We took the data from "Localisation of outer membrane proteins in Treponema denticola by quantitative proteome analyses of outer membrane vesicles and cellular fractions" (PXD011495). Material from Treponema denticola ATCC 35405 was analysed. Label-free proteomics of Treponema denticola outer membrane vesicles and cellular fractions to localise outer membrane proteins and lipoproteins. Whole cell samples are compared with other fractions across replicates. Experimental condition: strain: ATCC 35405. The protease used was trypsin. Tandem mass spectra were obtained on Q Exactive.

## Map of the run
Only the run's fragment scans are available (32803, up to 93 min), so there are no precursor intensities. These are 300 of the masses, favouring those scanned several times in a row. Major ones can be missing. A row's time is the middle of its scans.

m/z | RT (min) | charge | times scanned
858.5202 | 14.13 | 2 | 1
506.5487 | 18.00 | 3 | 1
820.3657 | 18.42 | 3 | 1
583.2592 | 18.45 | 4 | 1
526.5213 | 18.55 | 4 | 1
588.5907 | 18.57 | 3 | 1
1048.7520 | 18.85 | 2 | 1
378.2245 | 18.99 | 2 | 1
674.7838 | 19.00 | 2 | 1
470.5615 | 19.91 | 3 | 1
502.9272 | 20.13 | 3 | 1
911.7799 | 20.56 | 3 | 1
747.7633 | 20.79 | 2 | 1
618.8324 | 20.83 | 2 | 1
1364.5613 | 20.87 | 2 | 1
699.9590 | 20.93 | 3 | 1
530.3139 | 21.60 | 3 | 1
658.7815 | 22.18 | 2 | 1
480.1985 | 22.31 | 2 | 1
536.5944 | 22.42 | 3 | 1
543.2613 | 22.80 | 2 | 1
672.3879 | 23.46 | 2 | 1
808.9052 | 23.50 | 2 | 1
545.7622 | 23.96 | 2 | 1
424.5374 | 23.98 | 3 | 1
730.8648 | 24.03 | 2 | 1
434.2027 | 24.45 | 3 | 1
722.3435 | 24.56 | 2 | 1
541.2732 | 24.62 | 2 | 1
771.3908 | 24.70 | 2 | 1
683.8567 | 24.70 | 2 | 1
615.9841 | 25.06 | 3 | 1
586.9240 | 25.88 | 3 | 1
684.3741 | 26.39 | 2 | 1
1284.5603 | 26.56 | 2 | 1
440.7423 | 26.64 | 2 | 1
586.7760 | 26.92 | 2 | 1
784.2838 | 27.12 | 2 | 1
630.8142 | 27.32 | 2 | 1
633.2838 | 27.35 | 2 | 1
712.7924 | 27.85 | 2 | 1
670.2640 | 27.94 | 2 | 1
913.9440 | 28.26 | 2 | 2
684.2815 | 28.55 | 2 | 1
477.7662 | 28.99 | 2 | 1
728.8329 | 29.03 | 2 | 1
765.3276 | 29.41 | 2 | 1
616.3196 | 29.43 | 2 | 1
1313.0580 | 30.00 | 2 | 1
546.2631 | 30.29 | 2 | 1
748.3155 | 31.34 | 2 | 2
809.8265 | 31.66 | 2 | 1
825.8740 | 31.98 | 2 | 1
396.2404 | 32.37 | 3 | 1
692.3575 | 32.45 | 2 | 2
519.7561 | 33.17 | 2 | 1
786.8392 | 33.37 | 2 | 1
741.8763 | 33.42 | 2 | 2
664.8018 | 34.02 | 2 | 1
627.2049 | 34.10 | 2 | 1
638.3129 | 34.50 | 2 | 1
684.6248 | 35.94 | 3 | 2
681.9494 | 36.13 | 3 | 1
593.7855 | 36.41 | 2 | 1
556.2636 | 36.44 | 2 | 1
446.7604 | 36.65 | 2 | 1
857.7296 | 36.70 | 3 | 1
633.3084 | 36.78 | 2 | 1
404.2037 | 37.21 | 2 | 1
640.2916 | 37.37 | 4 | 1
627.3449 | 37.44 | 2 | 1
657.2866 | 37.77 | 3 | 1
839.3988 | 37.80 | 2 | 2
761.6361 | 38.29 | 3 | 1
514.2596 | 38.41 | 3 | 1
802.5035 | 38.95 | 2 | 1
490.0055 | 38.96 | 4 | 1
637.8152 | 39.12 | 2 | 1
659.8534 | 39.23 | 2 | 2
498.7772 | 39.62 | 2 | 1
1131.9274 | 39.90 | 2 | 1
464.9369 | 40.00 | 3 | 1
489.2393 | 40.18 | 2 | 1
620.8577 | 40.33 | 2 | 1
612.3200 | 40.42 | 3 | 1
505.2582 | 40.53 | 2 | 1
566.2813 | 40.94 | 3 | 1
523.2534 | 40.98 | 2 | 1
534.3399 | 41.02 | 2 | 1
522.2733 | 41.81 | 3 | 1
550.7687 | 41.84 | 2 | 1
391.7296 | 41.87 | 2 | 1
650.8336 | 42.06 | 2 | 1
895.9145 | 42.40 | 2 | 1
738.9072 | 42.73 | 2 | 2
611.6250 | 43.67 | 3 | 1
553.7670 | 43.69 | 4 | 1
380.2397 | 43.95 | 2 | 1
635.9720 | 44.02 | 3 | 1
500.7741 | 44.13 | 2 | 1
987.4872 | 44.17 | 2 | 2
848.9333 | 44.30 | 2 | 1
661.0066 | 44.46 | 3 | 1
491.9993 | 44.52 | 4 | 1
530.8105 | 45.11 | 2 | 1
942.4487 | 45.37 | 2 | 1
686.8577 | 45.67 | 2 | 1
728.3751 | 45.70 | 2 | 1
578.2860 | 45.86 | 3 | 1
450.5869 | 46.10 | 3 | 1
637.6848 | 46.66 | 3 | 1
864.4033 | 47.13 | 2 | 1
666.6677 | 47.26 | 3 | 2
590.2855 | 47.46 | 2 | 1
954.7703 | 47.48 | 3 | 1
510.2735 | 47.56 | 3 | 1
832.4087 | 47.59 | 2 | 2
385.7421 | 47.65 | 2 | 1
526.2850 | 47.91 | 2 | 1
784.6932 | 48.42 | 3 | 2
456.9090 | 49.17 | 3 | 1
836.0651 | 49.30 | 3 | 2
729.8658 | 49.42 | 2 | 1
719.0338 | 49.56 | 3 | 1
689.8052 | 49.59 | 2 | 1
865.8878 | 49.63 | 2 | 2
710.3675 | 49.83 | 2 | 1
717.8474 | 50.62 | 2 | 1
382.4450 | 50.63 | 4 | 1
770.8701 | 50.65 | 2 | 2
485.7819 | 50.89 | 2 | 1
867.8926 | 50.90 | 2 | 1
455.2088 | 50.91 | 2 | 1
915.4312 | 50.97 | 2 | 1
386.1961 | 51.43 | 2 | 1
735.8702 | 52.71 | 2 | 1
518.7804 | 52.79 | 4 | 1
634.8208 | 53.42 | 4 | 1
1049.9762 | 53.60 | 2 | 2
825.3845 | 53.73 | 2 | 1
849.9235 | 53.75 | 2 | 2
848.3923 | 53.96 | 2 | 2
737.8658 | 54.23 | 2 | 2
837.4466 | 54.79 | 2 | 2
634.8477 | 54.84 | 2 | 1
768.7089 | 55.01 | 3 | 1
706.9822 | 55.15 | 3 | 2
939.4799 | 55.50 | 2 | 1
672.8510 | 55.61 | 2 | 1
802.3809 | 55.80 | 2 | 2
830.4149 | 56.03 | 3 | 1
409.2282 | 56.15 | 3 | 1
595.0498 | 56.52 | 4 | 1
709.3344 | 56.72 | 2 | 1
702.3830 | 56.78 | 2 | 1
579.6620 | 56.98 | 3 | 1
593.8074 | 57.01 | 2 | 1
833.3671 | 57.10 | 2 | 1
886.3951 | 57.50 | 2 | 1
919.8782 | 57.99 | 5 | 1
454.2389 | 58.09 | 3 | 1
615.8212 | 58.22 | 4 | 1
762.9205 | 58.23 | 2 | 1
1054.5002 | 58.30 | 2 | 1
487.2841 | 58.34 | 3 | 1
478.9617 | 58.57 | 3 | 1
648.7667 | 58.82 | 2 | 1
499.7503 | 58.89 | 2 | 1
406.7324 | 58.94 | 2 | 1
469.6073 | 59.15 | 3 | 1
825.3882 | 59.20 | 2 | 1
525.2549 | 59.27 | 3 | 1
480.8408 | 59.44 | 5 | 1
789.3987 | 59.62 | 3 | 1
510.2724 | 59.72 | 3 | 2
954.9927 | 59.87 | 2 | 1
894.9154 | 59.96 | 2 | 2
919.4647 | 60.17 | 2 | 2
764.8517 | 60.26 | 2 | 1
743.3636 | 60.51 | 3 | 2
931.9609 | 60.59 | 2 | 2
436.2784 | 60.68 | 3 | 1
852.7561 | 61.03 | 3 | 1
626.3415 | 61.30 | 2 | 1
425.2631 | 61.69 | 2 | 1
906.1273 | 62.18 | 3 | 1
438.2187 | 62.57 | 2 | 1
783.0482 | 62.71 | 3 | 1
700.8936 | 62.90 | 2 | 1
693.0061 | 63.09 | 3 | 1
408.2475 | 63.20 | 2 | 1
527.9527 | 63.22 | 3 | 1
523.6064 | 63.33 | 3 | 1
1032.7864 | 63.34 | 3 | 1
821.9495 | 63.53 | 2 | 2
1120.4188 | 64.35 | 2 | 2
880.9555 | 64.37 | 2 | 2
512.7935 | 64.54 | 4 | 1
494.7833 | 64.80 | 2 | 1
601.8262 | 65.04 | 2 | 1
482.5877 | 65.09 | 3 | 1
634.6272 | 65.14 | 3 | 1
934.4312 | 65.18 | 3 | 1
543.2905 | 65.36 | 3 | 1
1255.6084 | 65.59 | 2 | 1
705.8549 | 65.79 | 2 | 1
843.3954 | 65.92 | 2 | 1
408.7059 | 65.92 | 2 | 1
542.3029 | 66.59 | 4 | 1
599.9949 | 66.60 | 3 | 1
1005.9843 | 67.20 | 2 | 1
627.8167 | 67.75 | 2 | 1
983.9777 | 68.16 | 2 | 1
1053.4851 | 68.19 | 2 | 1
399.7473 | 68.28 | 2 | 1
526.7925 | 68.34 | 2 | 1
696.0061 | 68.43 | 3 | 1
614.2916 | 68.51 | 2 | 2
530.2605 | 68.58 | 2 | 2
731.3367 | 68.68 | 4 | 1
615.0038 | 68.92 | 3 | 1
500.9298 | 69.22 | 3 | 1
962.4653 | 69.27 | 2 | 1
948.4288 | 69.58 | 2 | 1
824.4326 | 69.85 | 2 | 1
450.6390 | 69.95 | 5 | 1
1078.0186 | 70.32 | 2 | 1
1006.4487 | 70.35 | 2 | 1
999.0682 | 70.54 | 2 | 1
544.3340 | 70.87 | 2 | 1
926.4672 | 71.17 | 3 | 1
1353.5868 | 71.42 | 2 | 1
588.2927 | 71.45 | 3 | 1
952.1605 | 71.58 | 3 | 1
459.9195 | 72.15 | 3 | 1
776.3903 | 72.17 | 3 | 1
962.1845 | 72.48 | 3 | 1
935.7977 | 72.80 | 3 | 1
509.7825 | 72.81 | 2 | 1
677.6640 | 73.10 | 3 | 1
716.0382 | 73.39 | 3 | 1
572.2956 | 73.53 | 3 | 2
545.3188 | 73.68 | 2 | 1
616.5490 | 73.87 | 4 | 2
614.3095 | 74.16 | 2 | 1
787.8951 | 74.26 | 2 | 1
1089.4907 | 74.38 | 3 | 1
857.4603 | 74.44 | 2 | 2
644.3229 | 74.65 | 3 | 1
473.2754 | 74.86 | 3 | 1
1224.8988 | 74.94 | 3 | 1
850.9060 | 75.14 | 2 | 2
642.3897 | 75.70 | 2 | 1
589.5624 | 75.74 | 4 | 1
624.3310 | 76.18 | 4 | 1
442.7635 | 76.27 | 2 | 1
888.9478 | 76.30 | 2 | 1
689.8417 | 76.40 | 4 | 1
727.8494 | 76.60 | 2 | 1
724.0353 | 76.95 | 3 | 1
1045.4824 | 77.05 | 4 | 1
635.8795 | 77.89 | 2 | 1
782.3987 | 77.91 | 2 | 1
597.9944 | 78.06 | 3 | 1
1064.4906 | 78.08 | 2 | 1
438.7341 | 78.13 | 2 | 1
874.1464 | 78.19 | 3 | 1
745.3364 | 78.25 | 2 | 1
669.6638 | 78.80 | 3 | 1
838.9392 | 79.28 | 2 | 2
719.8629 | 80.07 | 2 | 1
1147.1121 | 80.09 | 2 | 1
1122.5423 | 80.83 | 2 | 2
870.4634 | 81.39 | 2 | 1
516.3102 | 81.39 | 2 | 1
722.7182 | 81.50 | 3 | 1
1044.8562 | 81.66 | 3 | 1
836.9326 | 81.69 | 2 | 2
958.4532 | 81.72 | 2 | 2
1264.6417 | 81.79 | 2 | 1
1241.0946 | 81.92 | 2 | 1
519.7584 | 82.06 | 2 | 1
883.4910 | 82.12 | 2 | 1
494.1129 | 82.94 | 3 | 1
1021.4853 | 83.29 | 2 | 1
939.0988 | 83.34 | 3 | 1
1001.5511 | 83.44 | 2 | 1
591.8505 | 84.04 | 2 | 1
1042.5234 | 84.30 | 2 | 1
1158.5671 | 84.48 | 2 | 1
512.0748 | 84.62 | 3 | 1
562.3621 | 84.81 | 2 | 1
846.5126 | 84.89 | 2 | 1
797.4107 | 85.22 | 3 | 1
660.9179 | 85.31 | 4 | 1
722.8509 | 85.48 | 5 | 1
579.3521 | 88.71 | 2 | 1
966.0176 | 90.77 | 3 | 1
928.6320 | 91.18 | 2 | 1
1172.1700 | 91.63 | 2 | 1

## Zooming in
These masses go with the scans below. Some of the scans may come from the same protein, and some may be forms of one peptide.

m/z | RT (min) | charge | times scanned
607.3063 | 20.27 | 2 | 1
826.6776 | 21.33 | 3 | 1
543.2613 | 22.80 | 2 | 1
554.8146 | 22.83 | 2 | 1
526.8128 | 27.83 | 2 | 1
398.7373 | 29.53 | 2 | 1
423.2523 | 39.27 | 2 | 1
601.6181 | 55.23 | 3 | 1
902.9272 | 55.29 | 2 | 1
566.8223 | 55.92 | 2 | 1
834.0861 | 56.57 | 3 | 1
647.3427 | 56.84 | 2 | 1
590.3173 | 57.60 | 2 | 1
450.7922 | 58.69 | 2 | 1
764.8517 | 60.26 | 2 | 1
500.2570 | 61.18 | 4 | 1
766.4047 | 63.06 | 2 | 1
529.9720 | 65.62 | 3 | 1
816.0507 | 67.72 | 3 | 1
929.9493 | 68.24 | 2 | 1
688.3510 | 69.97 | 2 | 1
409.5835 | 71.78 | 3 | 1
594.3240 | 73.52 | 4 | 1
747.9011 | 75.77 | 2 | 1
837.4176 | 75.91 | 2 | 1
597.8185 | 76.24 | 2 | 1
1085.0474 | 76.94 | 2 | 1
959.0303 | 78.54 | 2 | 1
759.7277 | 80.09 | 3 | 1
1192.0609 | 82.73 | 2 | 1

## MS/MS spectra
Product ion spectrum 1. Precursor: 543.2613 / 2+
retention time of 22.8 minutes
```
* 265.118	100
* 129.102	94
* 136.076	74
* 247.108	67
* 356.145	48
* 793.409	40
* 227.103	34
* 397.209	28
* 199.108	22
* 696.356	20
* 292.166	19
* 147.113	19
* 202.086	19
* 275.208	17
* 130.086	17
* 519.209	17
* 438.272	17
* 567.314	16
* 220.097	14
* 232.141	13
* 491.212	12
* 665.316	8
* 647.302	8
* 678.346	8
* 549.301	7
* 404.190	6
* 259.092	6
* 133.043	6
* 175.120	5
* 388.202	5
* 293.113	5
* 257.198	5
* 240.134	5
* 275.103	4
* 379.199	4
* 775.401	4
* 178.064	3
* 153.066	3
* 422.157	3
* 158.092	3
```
Peptide candidates: {"EYPEEYKK": "high, 99%"}
Source protein: HD domain-containing protein (TDE_1299, Q73N57)
Fragment matches: y1-H2O = 129.10, y1-NH3 = 130.09, immonium Y = 136.08, y1 = 147.11, int(PE-CO) = 199.11, int(PE) = 227.10, y2-H2O = 257.20, int(EE) = 259.09, a2 = 265.12, b2-H2O = 275.10, y2 = 275.21, int(YK) = 292.17, b2 = 293.11, int(PEE) = 356.15, y6-H2O^2+ = 388.20, y6^2+ = 397.21, int(EEY) = 422.16, y3 = 438.27, a4 = 491.21, b4 = 519.21, y4-H2O = 549.30, y4 = 567.31, int(PEEYK) = 647.30, y5-H2O = 678.35, y5 = 696.36, y6-H2O = 775.40, y6 = 793.41

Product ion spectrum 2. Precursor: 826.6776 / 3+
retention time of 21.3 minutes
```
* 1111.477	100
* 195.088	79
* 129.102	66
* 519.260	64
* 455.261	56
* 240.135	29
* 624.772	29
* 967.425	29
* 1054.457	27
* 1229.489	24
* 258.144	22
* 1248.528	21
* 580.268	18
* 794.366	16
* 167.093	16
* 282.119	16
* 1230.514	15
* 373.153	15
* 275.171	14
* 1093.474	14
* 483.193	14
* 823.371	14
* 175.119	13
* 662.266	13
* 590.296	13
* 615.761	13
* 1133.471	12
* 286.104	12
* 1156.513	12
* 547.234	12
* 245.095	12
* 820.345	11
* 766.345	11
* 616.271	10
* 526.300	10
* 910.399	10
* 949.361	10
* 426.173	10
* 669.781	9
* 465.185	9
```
Peptide candidates: not identified

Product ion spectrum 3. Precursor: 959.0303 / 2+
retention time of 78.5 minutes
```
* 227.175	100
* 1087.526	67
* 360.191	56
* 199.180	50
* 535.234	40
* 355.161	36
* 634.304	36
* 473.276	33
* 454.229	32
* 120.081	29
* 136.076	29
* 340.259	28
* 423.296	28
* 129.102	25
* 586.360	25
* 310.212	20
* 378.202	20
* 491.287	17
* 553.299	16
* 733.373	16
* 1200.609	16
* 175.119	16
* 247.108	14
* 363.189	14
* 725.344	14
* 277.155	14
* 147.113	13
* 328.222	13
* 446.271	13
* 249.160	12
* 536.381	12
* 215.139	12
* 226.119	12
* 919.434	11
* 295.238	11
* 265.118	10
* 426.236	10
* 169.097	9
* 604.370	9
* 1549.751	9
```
Peptide candidates: no reliable match

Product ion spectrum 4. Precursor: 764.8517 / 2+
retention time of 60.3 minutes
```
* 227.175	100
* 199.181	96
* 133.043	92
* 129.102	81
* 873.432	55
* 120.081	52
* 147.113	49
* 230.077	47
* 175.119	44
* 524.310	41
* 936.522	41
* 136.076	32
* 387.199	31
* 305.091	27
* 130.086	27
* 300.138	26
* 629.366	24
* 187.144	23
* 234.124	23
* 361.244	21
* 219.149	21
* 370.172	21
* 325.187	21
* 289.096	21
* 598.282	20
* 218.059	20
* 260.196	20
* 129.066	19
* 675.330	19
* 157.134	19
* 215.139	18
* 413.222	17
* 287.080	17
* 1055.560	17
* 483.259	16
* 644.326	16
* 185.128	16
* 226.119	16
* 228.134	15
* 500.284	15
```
Peptide candidates: {"GAC[Carbamidomethyl]GSC[Carbamidomethyl]PMAIYTLK": "high, 99%"}
Source protein: NifU domain protein (TDE_0464, Q73QH9)
Fragment matches: b2 = 129.07, y1-H2O = 129.10, y1-NH3 = 130.09, immonium C(cam) = 133.04, immonium Y = 136.08, y1 = 147.11, y2 = 260.20, int(C[Carbamidomethyl]GS-H2O) = 287.08, b3 = 289.10, int(PMA) = 300.14, int(C[Carbamidomethyl]GS) = 305.09, y3 = 361.24, int(PMAI) = 413.22, y4 = 524.31, y8 = 936.52

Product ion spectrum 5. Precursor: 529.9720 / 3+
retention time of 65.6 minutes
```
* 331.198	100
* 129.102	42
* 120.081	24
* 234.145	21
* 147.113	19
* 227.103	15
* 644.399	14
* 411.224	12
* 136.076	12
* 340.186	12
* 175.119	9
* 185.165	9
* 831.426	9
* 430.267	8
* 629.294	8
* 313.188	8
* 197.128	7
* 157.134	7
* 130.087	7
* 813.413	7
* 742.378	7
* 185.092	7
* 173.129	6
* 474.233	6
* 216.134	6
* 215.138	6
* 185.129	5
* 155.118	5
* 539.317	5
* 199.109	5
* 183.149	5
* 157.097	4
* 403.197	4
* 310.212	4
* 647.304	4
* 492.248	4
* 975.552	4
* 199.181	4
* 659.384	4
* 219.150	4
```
Peptide candidates: {"EYKPEIAILTVPSK": "high, 99%"}
Source protein: Redox-sensing transcriptional repressor Rex (rex, Q73LF2)
Fragment matches: y1-H2O = 129.10, y1-NH3 = 130.09, immonium Y = 136.08, y1 = 147.11, y3-H2O^2+ = 157.10, int(IA-CO) = 157.13, int(PS) = 185.09, int(IA) = 185.13, int(VP) = 197.13, int(PE-CO) = 199.11, int(LT) = 215.14, y2-H2O = 216.13, int(PE) = 227.10, y2 = 234.15, y3-H2O = 313.19, y3 = 331.20, int(PEI) = 340.19, b3-H2O = 403.20, int(PEIA) = 411.22, y4 = 430.27, b5-H2O = 629.29, y6 = 644.40, b5 = 647.30, b6-H2O = 742.38, b7-H2O = 813.41, b7 = 831.43

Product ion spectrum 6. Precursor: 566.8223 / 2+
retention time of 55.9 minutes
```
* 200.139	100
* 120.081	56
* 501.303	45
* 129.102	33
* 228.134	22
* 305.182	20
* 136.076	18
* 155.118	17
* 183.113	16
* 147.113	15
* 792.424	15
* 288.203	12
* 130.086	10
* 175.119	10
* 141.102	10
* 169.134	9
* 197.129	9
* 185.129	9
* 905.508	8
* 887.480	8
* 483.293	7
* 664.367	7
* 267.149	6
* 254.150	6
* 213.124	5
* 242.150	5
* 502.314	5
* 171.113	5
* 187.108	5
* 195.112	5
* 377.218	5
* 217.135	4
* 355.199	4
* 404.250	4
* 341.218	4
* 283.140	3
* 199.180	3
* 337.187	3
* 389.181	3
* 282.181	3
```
Peptide candidates: {"NILGAYPVGTK": "high, 99%"}
Source protein: HD domain-containing protein (TDE_1299, Q73N57)
Fragment matches: y1-H2O = 129.10, y1-NH3 = 130.09, immonium Y = 136.08, y1 = 147.11, int(PV-CO) = 169.13, int(LG) = 171.11, int(PV) = 197.13, a2 = 200.14, b2 = 228.13, y5-H2O^2+ = 242.15, int(PVG) = 254.15, y3 = 305.18, b3 = 341.22, int(PVGT) = 355.20, int(GAYP) = 389.18, y4 = 404.25, y5-H2O = 483.29, y5 = 501.30, y6 = 664.37, y8 = 792.42, y9 = 905.51

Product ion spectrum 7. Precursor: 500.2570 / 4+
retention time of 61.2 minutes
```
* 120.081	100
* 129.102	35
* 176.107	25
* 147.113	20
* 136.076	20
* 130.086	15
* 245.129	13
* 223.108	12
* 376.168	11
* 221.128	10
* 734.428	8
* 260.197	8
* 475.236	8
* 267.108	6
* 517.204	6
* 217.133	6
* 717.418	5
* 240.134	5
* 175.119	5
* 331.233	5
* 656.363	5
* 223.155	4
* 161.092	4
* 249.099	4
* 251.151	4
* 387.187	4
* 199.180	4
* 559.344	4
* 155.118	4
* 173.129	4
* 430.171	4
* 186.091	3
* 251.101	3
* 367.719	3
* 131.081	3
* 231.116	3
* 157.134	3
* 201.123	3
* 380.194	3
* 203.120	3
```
Peptide candidates: {"FTSYEHIEEKPFMVIK": "low, 60%"}
Source protein: Transcriptional repressor NrdR (nrdR, Q73N26), if the peptide is right
Fragment matches: immonium F = 120.08, y1-H2O = 129.10, y1-NH3 = 130.09, immonium Y = 136.08, y1 = 147.11, int(PF-CO) = 217.13, a2 = 221.13, int(SY-CO) = 223.11, int(HI-CO) = 223.16, b2-H2O = 231.12, int(PF) = 245.13, int(EH-H2O) = 249.10, int(SY) = 251.10, int(HI) = 251.15, y2 = 260.20, int(EH) = 267.11, y6^2+ = 367.72, int(PFM) = 376.17, int(EHI) = 380.19, int(EEK) = 387.19, int(YEH) = 430.17, int(PFMV) = 475.24, int(SYEH) = 517.20, y6 = 734.43

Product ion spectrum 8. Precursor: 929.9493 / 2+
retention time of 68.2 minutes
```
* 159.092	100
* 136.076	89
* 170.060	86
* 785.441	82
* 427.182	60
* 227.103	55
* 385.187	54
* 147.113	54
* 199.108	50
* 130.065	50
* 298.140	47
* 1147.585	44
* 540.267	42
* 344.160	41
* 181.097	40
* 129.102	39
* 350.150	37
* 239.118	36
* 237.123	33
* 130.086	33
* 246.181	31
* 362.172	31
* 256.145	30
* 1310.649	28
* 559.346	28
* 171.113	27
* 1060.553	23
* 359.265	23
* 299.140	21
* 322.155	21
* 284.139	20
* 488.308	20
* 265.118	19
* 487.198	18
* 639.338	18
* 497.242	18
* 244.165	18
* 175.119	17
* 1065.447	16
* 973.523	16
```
Peptide candidates: not identified

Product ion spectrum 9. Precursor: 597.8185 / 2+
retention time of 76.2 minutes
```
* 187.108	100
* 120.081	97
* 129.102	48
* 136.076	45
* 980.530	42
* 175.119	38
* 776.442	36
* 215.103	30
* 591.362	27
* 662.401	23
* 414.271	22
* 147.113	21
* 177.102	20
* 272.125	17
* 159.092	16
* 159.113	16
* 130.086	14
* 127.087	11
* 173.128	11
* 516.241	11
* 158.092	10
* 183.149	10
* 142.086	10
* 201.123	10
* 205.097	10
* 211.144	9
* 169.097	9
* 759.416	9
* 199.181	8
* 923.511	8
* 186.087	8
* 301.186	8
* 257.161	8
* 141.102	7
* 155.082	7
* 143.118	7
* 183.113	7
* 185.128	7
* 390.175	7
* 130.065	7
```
Peptide candidates: {"DVGFNAGFLVR": "high, 99%"}
Source protein: Peptidase C45 hydrolase domain-containing protein (TDE_0499, Q73QE4)
Fragment matches: immonium F = 120.08, y1-NH3 = 158.09, y1 = 175.12, int(GF-CO) = 177.10, int(NA) = 186.09, a2 = 187.11, int(GF) = 205.10, b2 = 215.10, y2-NH3 = 257.16, b3 = 272.13, int(GFNA) = 390.18, y5 = 591.36, y6 = 662.40, y7-NH3 = 759.42, y7 = 776.44, y8 = 923.51, y9 = 980.53

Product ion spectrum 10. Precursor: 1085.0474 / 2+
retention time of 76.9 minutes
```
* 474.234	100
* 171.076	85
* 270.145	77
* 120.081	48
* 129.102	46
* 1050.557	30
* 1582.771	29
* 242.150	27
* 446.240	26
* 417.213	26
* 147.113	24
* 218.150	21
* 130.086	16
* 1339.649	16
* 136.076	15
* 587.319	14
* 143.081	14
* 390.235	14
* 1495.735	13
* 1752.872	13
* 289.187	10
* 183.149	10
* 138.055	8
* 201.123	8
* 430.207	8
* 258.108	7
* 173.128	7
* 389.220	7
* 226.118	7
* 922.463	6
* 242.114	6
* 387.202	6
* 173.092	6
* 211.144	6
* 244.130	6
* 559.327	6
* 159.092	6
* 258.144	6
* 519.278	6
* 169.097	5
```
Peptide candidates: no peptide assigned

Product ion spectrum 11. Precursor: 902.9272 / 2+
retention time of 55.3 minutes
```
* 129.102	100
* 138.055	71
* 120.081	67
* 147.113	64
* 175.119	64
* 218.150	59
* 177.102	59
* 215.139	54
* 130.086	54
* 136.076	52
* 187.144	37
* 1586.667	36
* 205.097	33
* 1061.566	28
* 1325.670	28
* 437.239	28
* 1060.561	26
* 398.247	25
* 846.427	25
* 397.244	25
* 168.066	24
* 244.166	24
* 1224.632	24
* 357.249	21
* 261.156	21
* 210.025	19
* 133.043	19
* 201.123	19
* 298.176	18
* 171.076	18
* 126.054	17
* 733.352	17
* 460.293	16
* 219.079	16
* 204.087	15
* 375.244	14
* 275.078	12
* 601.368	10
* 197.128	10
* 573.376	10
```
Peptide candidates: {"GFGGC[Carbamidomethyl]TYTILRDEDAK with an M+2 precursor": "fairly high, 90%"}
Source protein: Galactokinase, putative (TDE_2298, Q73KC0)
Fragment matches: immonium F = 120.08, y1-H2O = 129.10, y1-NH3 = 130.09, immonium C(cam) = 133.04, immonium Y = 136.08, y1 = 147.11, a2 = 177.10, y2-NH3 = 201.12, b2 = 205.10, y2 = 218.15, int(GGC[Carbamidomethyl]) = 275.08, y6 = 733.35, y7 = 846.43, y9 = 1060.56, y9 iso1 = 1061.57

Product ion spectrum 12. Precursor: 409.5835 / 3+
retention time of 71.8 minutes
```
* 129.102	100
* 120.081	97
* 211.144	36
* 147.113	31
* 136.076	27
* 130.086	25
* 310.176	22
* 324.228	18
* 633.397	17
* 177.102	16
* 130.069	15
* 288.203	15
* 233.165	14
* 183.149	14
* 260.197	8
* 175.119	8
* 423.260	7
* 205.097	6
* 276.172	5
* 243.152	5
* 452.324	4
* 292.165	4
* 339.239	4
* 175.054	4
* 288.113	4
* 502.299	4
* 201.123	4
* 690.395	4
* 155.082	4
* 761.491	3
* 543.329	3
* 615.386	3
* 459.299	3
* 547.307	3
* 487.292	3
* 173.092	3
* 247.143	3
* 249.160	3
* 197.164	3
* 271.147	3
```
Peptide candidates: {"IFGFKPLIYK with an M+1 precursor": "high, 99%"}
Source protein: Galactokinase, putative (TDE_2298, Q73KC0)
Fragment matches: immonium F = 120.08, y1-H2O = 129.10, y1-NH3 = 130.09, immonium Y = 136.08, y1 = 147.11, int(FG-CO) = 177.10, int(PL-CO) = 183.15, int(FG) = 205.10, int(PL) = 211.14, a2 = 233.17, b2-H2O = 243.15, int(FK) = 276.17, y2-H2O = 292.17, y2 = 310.18, int(PLI) = 324.23, int(KPL) = 339.24, y3 = 423.26, int(KPLI) = 452.32, int(PLIY) = 487.29, y5 = 633.40, b6 = 690.40, y6 = 761.49

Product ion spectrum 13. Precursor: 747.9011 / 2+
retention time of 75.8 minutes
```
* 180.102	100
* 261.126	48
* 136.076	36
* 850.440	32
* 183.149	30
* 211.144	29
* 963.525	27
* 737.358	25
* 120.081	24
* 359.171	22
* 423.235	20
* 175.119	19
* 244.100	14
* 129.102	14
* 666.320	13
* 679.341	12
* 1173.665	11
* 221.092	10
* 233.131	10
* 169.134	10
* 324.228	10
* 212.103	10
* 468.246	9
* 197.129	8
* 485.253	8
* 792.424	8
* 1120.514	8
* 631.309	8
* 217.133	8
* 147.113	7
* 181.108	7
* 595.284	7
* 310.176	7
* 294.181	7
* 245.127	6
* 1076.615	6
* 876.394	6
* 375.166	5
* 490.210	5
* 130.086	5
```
Peptide candidates: {"YGTPIILAAGDTFR": "high, 99%"}
Source protein: Signal recognition particle-docking protein FtsY (ftsY, Q73L22)
Fragment matches: immonium F = 120.08, immonium Y = 136.08, y1 = 175.12, b2 = 221.09, int(PII) = 324.23, y3 = 423.24, y5 = 595.28, y6 = 666.32, y7 = 737.36, y8 = 850.44, y9 = 963.53, y10 = 1076.62, y11 = 1173.67

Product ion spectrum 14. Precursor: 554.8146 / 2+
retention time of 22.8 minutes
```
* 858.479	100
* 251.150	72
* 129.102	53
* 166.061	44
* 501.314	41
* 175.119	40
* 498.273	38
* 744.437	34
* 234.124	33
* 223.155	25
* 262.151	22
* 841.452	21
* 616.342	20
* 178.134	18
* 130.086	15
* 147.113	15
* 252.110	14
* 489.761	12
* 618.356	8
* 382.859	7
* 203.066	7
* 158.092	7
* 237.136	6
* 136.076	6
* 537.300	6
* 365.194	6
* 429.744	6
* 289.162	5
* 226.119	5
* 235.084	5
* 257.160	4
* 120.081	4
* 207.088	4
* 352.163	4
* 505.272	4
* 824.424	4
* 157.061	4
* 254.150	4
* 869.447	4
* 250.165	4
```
Peptide candidates: {"LHNKDNLVR": "high, 99%"}
Source protein: Signal recognition particle-docking protein FtsY (ftsY, Q73L22)
Fragment matches: y1-NH3 = 158.09, y1 = 175.12, a2 = 223.16, b2 = 251.15, int(HN) = 252.11, y2-NH3 = 257.16, b3 = 365.19, y7^2+ = 429.74, y8-NH3^2+ = 489.76, y8^2+ = 498.27, y4 = 501.31, y5 = 616.34, y6 = 744.44, y7-NH3 = 841.45, y7 = 858.48

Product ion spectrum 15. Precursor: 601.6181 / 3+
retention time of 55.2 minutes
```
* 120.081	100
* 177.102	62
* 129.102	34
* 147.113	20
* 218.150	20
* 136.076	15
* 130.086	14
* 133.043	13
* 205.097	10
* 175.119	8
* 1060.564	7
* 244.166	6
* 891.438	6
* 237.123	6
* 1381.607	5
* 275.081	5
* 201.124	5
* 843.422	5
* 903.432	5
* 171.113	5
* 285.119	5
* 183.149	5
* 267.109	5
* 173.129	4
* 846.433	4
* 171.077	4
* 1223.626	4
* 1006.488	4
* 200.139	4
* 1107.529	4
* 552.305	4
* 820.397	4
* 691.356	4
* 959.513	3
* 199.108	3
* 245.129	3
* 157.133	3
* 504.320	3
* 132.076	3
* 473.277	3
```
Peptide candidates: {"GFGGC[Carbamidomethyl]TYTILRDEDAK": "fairly high, 90%"}
Source protein: Galactokinase, putative (TDE_2298, Q73KC0)
Fragment matches: immonium F = 120.08, y1-H2O = 129.10, y1-NH3 = 130.09, immonium C(cam) = 133.04, immonium Y = 136.08, y1 = 147.11, a2 = 177.10, y2-H2O = 200.14, y2-NH3 = 201.12, b2 = 205.10, y2 = 218.15, int(GGC[Carbamidomethyl]) = 275.08, y7 = 846.43, y8 = 959.51, y9 = 1060.56, y10 = 1223.63

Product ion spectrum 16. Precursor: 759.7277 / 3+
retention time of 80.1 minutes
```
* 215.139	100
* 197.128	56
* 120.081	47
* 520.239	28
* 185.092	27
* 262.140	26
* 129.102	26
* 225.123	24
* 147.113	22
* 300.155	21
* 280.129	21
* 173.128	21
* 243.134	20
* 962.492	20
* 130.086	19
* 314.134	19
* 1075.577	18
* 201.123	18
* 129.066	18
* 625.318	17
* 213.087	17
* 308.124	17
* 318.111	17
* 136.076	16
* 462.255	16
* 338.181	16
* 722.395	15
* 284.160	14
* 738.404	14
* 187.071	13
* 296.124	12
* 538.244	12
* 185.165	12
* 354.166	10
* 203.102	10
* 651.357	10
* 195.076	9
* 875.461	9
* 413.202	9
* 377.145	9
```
Peptide candidates: {"EIETTVLGEMVLSHLYSIDK": "fairly high, 90%"}
Source protein: Transcriptional repressor NrdR (nrdR, Q73N26)
Fragment matches: y1-H2O = 129.10, y1-NH3 = 130.09, immonium Y = 136.08, y1 = 147.11, int(TV-CO) = 173.13, int(TT-H2O) = 185.09, int(GE) = 187.07, int(TV) = 201.12, int(TT) = 203.10, a2 = 215.14, b2-H2O = 225.12, b2 = 243.13, y2 = 262.14, int(LGE) = 300.16, int(GEM) = 318.11, int(LSH) = 338.18, b3-H2O = 354.17, y4 = 462.26, y5 = 625.32, y6 = 738.40, y7 = 875.46, y8 = 962.49, y9 = 1075.58

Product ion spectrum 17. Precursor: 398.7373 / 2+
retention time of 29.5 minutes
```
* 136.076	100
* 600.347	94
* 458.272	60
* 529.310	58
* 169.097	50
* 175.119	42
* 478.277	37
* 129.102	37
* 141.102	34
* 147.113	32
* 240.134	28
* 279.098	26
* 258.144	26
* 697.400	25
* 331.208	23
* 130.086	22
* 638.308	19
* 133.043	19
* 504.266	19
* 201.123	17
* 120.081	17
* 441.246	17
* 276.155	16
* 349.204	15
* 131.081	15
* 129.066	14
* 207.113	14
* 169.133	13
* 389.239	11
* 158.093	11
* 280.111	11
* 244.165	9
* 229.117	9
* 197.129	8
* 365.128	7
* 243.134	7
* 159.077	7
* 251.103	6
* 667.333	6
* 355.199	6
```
Peptide candidates: {"VPAAPSVR": "high, 99%"}
Source protein: Redox-sensing transcriptional repressor Rex (rex, Q73LF2)
Fragment matches: y1-NH3 = 158.09, a2 = 169.13, y1 = 175.12, b2 = 197.13, int(PAA) = 240.13, y7^2+ = 349.20, int(APSV) = 355.20, y4-NH3 = 441.25, y4 = 458.27, y5 = 529.31, y6 = 600.35, y7 = 697.40

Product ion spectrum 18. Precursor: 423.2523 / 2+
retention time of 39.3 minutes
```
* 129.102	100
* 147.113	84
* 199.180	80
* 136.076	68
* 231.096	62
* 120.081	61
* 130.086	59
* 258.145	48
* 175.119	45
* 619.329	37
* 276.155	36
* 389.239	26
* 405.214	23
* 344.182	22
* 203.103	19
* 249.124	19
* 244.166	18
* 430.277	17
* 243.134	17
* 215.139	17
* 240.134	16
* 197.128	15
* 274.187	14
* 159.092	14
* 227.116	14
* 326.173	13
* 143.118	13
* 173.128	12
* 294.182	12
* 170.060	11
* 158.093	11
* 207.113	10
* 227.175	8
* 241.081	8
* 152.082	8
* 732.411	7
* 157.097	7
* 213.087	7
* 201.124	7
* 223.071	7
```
Peptide candidates: {"LITEIEK": "fairly high, 85%"}
Source protein: HD domain-containing protein (TDE_1299, Q73N57)
Fragment matches: y1-H2O = 129.10, y1-NH3 = 130.09, y1 = 147.11, a2 = 199.18, b2 = 227.18, y2-H2O = 258.15, y2 = 276.16, int(ITE-H2O) = 326.17, int(ITE) = 344.18, y3 = 389.24, y5 = 619.33, y6 = 732.41

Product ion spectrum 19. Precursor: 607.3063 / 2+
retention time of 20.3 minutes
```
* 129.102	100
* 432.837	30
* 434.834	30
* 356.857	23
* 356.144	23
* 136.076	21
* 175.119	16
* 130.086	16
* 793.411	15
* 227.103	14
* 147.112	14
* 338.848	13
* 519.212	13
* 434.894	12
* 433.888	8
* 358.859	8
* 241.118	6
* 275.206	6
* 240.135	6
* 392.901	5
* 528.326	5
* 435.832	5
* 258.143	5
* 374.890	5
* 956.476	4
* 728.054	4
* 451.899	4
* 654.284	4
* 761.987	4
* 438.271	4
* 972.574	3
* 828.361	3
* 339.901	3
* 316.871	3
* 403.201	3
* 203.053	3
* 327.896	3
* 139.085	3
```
Compared with scan 1, the neutral mass is about 128.09 Da heavier. The peaks in common include scan 1's y1, y2, y3 and y6.
Peptide candidates: {"KEYPEEYKK": "fairly high, 85%"}
Source protein: HD domain-containing protein (TDE_1299, Q73N57)
Fragment matches: y1-H2O = 129.10, y1-NH3 = 130.09, immonium Y = 136.08, y1 = 147.11, b2-H2O = 240.14, b2-NH3 = 241.12, b2 = 258.14, y2 = 275.21, int(PEE) = 356.14, b3-H2O = 403.20, y3 = 438.27, y6 = 793.41, y7 = 956.48

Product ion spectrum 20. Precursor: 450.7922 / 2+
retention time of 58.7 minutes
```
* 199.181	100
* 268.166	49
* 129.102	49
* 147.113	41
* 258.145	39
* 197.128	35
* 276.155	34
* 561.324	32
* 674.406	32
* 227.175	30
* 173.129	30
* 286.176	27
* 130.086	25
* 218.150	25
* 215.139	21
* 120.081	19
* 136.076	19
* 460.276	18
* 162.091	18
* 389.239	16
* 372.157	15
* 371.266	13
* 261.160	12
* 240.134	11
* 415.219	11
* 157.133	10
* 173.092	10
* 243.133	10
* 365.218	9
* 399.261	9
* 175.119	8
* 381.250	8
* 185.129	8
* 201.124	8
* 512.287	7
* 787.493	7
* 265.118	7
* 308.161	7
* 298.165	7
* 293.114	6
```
Peptide candidates: {"LLITAIEK": "high, 99%"}
Source protein: Redox-sensing transcriptional repressor Rex (rex, Q73LF2)
Fragment matches: y1-H2O = 129.10, y1-NH3 = 130.09, y1 = 147.11, int(AI-CO) = 157.13, int(TA) = 173.09, int(AI) = 185.13, int(IT-H2O) = 197.13, a2 = 199.18, int(IT) = 215.14, b2 = 227.18, int(IE) = 243.13, y2-H2O = 258.15, int(ITA-H2O) = 268.17, y2 = 276.16, int(ITA) = 286.18, y3 = 389.24, int(LITA) = 399.26, int(TAIE) = 415.22, y4 = 460.28, y5 = 561.32, y6 = 674.41, y7 = 787.49

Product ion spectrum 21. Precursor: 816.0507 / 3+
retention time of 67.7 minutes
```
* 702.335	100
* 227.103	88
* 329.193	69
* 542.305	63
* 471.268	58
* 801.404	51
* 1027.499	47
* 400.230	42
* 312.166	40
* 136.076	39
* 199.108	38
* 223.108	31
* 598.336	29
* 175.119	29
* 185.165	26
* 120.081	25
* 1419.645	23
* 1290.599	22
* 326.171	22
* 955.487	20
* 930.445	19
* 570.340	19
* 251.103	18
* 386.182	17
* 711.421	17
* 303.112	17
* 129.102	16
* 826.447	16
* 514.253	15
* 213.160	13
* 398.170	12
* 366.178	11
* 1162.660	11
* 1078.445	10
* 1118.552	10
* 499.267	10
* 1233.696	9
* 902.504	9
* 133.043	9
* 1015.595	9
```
Peptide candidates: {"IVTFHIDEYGDEPEVC[Carbamidomethyl]AAAPGR": "high, 99%"}
Source protein: Galactokinase, putative (TDE_2298, Q73KC0)
Fragment matches: immonium F = 120.08, immonium C(cam) = 133.04, immonium Y = 136.08, y1 = 175.12, a2 = 185.17, int(EP-CO) = 199.11, b2 = 213.16, int(EP) = 227.10, int(C[Carbamidomethyl]AA) = 303.11, y3-NH3 = 312.17, int(PEV) = 326.17, y3 = 329.19, int(HID) = 366.18, int(TFH) = 386.18, y4 = 400.23, y5 = 471.27, int(TFHI) = 499.27, y10^2+ = 514.25, y6 = 542.31, a5 = 570.34, b5 = 598.34, y7 = 702.34, b6 = 711.42, y8 = 801.40, b7 = 826.45, y9 = 930.45, b8 = 955.49, y10 = 1027.50, b9 = 1118.55, b11 = 1290.60, b12 = 1419.65
Another precursor seems to contribute: SYFAFISRPLTNSK, charge 2, m/z 815.93; its peaks: b2 = 251.10, b3 = 398.17, y8 = 902.50, y9 = 1015.60, y10 = 1162.66, y11 = 1233.70

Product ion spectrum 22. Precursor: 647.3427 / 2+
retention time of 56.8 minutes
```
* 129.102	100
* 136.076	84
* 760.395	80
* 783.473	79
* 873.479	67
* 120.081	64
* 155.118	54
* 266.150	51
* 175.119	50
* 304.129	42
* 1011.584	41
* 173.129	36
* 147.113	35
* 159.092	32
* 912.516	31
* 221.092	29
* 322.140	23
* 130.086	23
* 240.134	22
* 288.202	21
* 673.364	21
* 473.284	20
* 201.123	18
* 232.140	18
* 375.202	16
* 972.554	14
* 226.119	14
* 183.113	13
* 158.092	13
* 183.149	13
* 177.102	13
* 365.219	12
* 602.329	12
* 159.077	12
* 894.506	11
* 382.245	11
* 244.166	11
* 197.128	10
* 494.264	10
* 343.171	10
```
Peptide candidates: {"YGTVLSAELNAR": "high, 99%"}
Source protein: Peptidase C45 hydrolase domain-containing protein (TDE_0499, Q73QE4)
Fragment matches: immonium Y = 136.08, y1-NH3 = 158.09, y1 = 175.12, b2 = 221.09, b3-H2O = 304.13, b3 = 322.14, y3-NH3 = 343.17, y4 = 473.28, y5 = 602.33, y6 = 673.36, y7 = 760.40, y8 = 873.48, y9 = 972.55

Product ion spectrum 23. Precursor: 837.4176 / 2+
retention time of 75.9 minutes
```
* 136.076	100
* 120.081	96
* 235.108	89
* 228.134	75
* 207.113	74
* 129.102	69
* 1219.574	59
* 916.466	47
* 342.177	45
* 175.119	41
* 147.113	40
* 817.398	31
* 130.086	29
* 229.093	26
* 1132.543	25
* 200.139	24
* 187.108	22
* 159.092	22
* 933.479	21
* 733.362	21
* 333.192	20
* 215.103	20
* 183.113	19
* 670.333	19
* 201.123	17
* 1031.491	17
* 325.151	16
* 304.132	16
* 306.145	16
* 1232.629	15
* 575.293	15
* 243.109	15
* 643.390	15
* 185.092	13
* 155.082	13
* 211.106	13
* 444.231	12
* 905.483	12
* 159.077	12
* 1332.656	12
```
Peptide candidates: {"INNLSTDVFFNAYR": "high, 99%"}
Source protein: HD domain-containing protein (TDE_1299, Q73N57)
Fragment matches: immonium F = 120.08, immonium Y = 136.08, y1 = 175.12, int(LS-H2O) = 183.11, int(DV-CO) = 187.11, a2 = 200.14, int(LS) = 201.12, int(AY-CO) = 207.11, b2-NH3 = 211.11, int(DV) = 215.10, b2 = 228.13, int(NN) = 229.09, int(AY) = 235.11, b3-NH3 = 325.15, b3 = 342.18, y5 = 670.33, y6 = 817.40, y7 = 916.47, y8 = 1031.49, y9 = 1132.54, y10 = 1219.57, y11 = 1332.66

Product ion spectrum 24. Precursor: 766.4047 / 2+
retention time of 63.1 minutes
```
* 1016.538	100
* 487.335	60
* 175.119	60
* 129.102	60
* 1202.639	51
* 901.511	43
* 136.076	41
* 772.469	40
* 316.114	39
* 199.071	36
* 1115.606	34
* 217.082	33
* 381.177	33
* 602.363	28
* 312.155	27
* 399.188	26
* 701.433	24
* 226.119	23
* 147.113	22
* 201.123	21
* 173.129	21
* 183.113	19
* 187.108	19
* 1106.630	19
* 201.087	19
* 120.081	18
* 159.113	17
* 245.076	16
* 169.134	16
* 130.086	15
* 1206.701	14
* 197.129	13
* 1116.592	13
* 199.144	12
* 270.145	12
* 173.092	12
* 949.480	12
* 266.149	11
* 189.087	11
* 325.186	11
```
Peptide candidates: {"ESLSVDEAVDALKR": "high, 99%"}
Source protein: Galactokinase, putative (TDE_2298, Q73KC0)
Fragment matches: int(SV-CO) = 159.11, int(EA-CO) = 173.09, int(SL-CO) = 173.13, y1 = 175.12, int(SL-H2O) = 183.11, int(SV) = 187.11, a2 = 189.09, b2-H2O = 199.07, int(EA) = 201.09, int(SL) = 201.12, b2 = 217.08, int(DE) = 245.08, b3-H2O = 312.16, int(DEA) = 316.11, b4-H2O = 399.19, y4 = 487.34, y5 = 602.36, y6 = 701.43, y7 = 772.47, y8 = 901.51, y9 = 1016.54, y10 = 1115.61, y11 = 1202.64

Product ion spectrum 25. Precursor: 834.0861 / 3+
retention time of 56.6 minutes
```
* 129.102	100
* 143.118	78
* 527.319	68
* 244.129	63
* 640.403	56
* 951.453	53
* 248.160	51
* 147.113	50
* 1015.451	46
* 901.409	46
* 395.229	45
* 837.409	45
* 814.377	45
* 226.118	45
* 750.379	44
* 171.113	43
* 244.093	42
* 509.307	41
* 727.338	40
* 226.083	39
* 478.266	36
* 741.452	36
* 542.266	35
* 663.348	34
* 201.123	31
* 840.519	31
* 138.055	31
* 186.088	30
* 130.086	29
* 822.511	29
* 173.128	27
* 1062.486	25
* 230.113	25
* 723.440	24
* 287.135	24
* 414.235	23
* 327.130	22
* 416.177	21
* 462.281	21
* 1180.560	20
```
Peptide candidates: unassigned

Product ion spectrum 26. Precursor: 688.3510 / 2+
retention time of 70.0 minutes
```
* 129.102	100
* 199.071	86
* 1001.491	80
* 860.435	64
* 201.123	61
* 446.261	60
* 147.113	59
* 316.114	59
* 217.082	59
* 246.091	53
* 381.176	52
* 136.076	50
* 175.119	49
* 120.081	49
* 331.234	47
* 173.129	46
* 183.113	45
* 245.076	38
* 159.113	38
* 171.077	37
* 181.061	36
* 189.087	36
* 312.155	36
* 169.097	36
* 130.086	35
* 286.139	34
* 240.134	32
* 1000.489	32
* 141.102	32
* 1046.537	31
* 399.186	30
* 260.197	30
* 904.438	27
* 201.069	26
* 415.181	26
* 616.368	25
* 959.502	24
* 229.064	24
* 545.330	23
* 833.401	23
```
Against scan 24, this peptide measures about 156.11 Da lighter. Recurring here: that scan's b2. Shifted by that mass: that scan's y4 to 331.23 (y3 here), y5 to 446.26 (y4 here), y6 to 545.33 (y5 here), y7 to 616.37 (y6 here), y9 to 860.44 (y8 here).
Peptide candidates: {"ESLSVDEAVDALK": "high, 99%"}
Source protein: Galactokinase, putative (TDE_2298, Q73KC0)
Fragment matches: y1-H2O = 129.10, y1-NH3 = 130.09, y1 = 147.11, a2 = 189.09, b2-H2O = 199.07, b2 = 217.08, y2 = 260.20, int(AVD) = 286.14, b3-H2O = 312.16, int(DEA) = 316.11, y3 = 331.23, b4-H2O = 399.19, int(VDEA) = 415.18, y4 = 446.26, y5 = 545.33, y6 = 616.37, y8 = 860.44, y9 = 959.50, y10 = 1046.54

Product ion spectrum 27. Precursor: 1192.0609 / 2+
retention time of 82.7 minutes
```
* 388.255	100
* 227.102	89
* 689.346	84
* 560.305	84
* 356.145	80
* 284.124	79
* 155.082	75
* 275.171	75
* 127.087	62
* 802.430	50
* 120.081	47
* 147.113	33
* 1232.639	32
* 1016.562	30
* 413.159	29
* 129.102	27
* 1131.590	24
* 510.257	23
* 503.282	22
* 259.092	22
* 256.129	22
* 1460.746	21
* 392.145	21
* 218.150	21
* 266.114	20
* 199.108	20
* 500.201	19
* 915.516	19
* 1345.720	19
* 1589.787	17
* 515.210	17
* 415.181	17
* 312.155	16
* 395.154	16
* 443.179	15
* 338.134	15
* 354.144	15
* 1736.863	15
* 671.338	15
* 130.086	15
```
Peptide candidates: {"GPEESFFEDLTDTLIEGDIGAK": "high, 99%"}
Source protein: Signal recognition particle-docking protein FtsY (ftsY, Q73L22)
Fragment matches: immonium F = 120.08, a2 = 127.09, y1-H2O = 129.10, y1-NH3 = 130.09, y1 = 147.11, b2 = 155.08, int(PE-CO) = 199.11, y2 = 218.15, int(PE) = 227.10, a3 = 256.13, int(EE) = 259.09, b3-H2O = 266.11, y3 = 275.17, b3 = 284.12, int(PEE-H2O) = 338.13, int(PEE) = 356.15, y4 = 388.26, int(FED) = 392.15, b4-H2O = 395.15, int(IEGD) = 415.18, int(PEES) = 443.18, b5 = 500.20, y5 = 503.28, y6 = 560.31, y7-H2O = 671.34, y7 = 689.35, y8 = 802.43, y9 = 915.52, y10 = 1016.56, y11 = 1131.59, y12 = 1232.64, y13 = 1345.72, y14 = 1460.75, y15 = 1589.79, y16 = 1736.86

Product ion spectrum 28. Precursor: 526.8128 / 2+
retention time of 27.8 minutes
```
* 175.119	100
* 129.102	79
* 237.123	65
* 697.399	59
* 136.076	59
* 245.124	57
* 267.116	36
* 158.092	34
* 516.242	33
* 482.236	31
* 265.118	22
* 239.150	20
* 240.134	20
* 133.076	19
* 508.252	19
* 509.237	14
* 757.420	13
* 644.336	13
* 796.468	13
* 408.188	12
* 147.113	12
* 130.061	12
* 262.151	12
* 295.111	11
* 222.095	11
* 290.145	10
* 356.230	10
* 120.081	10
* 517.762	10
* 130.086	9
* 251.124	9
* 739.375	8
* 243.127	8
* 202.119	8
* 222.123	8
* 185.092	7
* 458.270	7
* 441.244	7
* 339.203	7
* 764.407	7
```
Relative to scan 17, this peptide measures about 256.15 Da heavier. Shared peaks include scan 17's y1, y4 and y7.
Peptide candidates: {"QKVPAAPSVR": "fairly high, 90%"}
Source protein: Redox-sensing transcriptional repressor Rex (rex, Q73LF2)
Fragment matches: y1-NH3 = 158.09, y1 = 175.12, b2-H2O = 239.15, b2-NH3 = 240.13, b3-NH3 = 339.20, b3 = 356.23, y4-NH3 = 441.24, y4 = 458.27, y7 = 697.40, y8 = 796.47

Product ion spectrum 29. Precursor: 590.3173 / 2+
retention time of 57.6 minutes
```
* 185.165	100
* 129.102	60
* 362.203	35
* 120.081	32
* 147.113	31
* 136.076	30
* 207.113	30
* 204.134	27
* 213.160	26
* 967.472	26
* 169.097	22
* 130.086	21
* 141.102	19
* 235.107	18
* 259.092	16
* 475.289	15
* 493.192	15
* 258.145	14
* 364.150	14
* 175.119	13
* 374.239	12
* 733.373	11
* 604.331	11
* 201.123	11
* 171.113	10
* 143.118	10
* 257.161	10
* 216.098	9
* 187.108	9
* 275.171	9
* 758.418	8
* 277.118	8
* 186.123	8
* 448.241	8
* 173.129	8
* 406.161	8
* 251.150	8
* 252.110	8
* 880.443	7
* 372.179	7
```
Peptide candidates: {"IVSFEELSQK": "high, 99%"}
Source protein: HD domain-containing protein (TDE_1299, Q73N57)
Fragment matches: immonium F = 120.08, y1-H2O = 129.10, y1-NH3 = 130.09, y1 = 147.11, int(VS-H2O) = 169.10, int(LS-CO) = 173.13, a2 = 185.17, int(VS) = 187.11, int(LS) = 201.12, int(SF-CO) = 207.11, b2 = 213.16, int(SQ) = 216.10, int(SF) = 235.11, y2-H2O = 257.16, y2-NH3 = 258.15, int(EE) = 259.09, y2 = 275.17, int(FE) = 277.12, y3 = 362.20, int(SFE) = 364.15, int(EEL) = 372.18, int(FEE) = 406.16, y4 = 475.29, int(SFEE) = 493.19, y5 = 604.33, y6 = 733.37, y7 = 880.44, y8 = 967.47

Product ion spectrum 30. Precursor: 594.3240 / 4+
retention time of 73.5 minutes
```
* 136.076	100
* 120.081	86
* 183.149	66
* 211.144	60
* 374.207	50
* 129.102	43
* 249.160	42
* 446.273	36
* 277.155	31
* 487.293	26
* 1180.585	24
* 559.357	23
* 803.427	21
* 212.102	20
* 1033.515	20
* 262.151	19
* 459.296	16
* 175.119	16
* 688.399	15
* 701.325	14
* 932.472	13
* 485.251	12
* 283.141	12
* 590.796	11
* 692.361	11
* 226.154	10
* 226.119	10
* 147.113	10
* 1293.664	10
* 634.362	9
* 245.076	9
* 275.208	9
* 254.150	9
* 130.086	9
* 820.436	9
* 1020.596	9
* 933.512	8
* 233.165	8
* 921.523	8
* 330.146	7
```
Peptide candidates: {"KTADIYPFPIEGHSIILTDSR with an M+1 precursor": "very low, 25%", "VGNAIDITPTSLHIRDFTM[Oxidation]KK with an M+1 precursor": "very low, 5%"}
The evidence is split between these peptides.
Source protein: Galactokinase, putative (TDE_2298, Q73KC0), if the peptide is right
Fragment matches for the first candidate: immonium F = 120.08, immonium Y = 136.08, y1 = 175.12, y2 = 262.15, int(IYP) = 374.21, b6 = 692.36, b9 = 1033.52

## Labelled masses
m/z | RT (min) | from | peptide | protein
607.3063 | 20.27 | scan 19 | KEYPEEYKK | HD domain-containing protein (Q73N57)
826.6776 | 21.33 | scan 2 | unknown | -
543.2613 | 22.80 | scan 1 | EYPEEYKK | HD domain-containing protein (Q73N57)
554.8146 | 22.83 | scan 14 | LHNKDNLVR | ftsY
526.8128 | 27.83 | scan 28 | QKVPAAPSVR | rex
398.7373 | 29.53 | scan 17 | VPAAPSVR | rex
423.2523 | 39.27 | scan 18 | LITEIEK | HD domain-containing protein (Q73N57)
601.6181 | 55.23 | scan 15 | GFGGC[Carbamidomethyl]TYTILRDEDAK | Galactokinase, putative (Q73KC0)
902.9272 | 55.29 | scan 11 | GFGGC[Carbamidomethyl]TYTILRDEDAK with an M+2 precursor | Galactokinase, putative (Q73KC0)
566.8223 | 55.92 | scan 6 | NILGAYPVGTK | HD domain-containing protein (Q73N57)
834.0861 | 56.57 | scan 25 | unknown | -
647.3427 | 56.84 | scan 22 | YGTVLSAELNAR | Peptidase C45 hydrolase domain-containing protein (Q73QE4)
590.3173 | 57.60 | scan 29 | IVSFEELSQK | HD domain-containing protein (Q73N57)
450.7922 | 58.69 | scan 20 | LLITAIEK | rex
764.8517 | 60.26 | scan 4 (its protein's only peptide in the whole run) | GAC[Carbamidomethyl]GSC[Carbamidomethyl]PMAIYTLK | NifU domain protein (Q73QH9) (rests on one peptide)
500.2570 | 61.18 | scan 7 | FTSYEHIEEKPFMVIK (uncertain) | nrdR, if the peptide is right
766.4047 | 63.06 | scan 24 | ESLSVDEAVDALKR | Galactokinase, putative (Q73KC0)
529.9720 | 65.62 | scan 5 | EYKPEIAILTVPSK | rex
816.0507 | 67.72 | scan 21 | IVTFHIDEYGDEPEVC[Carbamidomethyl]AAAPGR | Galactokinase, putative (Q73KC0)
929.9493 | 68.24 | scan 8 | unknown | -
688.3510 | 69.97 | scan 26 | ESLSVDEAVDALK | Galactokinase, putative (Q73KC0)
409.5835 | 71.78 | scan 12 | IFGFKPLIYK with an M+1 precursor | Galactokinase, putative (Q73KC0)
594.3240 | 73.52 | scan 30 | KTADIYPFPIEGHSIILTDSR with an M+1 precursor (only a guess) | Galactokinase, putative (Q73KC0), if the peptide is right
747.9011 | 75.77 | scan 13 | YGTPIILAAGDTFR | ftsY
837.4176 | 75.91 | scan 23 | INNLSTDVFFNAYR | HD domain-containing protein (Q73N57)
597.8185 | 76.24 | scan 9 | DVGFNAGFLVR | Peptidase C45 hydrolase domain-containing protein (Q73QE4)
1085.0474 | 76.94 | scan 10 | unknown | -
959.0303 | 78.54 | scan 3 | unknown | -
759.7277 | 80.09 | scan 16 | EIETTVLGEMVLSHLYSIDK | nrdR
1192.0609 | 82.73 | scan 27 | GPEESFFEDLTDTLIEGDIGAK | ftsY

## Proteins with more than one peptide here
- Scans 1, 6, 18, 19, 23 and 29: 6 peptides of HD domain-containing protein (TDE_1299, Q73N57). These scans cover residues 88-96, 192-198, 320-329 and 374-398 of its 398 residues.
- Scans 5, 17, 20 and 28: 4 peptides of Redox-sensing transcriptional repressor Rex (rex, Q73LF2). These scans cover residues 4-13, 70-77 and 144-157 of its 210 residues.
- Scans 9 and 22: 2 peptides of Peptidase C45 hydrolase domain-containing protein (TDE_0499, Q73QE4). These scans cover residues 162-172 and 205-216 of its 326 residues.
- Scans 11, 12, 15, 21, 24 and 26: 5 peptides of Galactokinase, putative (TDE_2298, Q73KC0). These scans cover residues 4-25, 270-283, 338-353 and 365-374 of its 384 residues. Scan 30 may belong here too.
- Scans 13, 14 and 27: 3 peptides of Signal recognition particle-docking protein FtsY (ftsY, Q73L22). These scans cover residues 19-40, 116-129 and 183-191 of its 292 residues.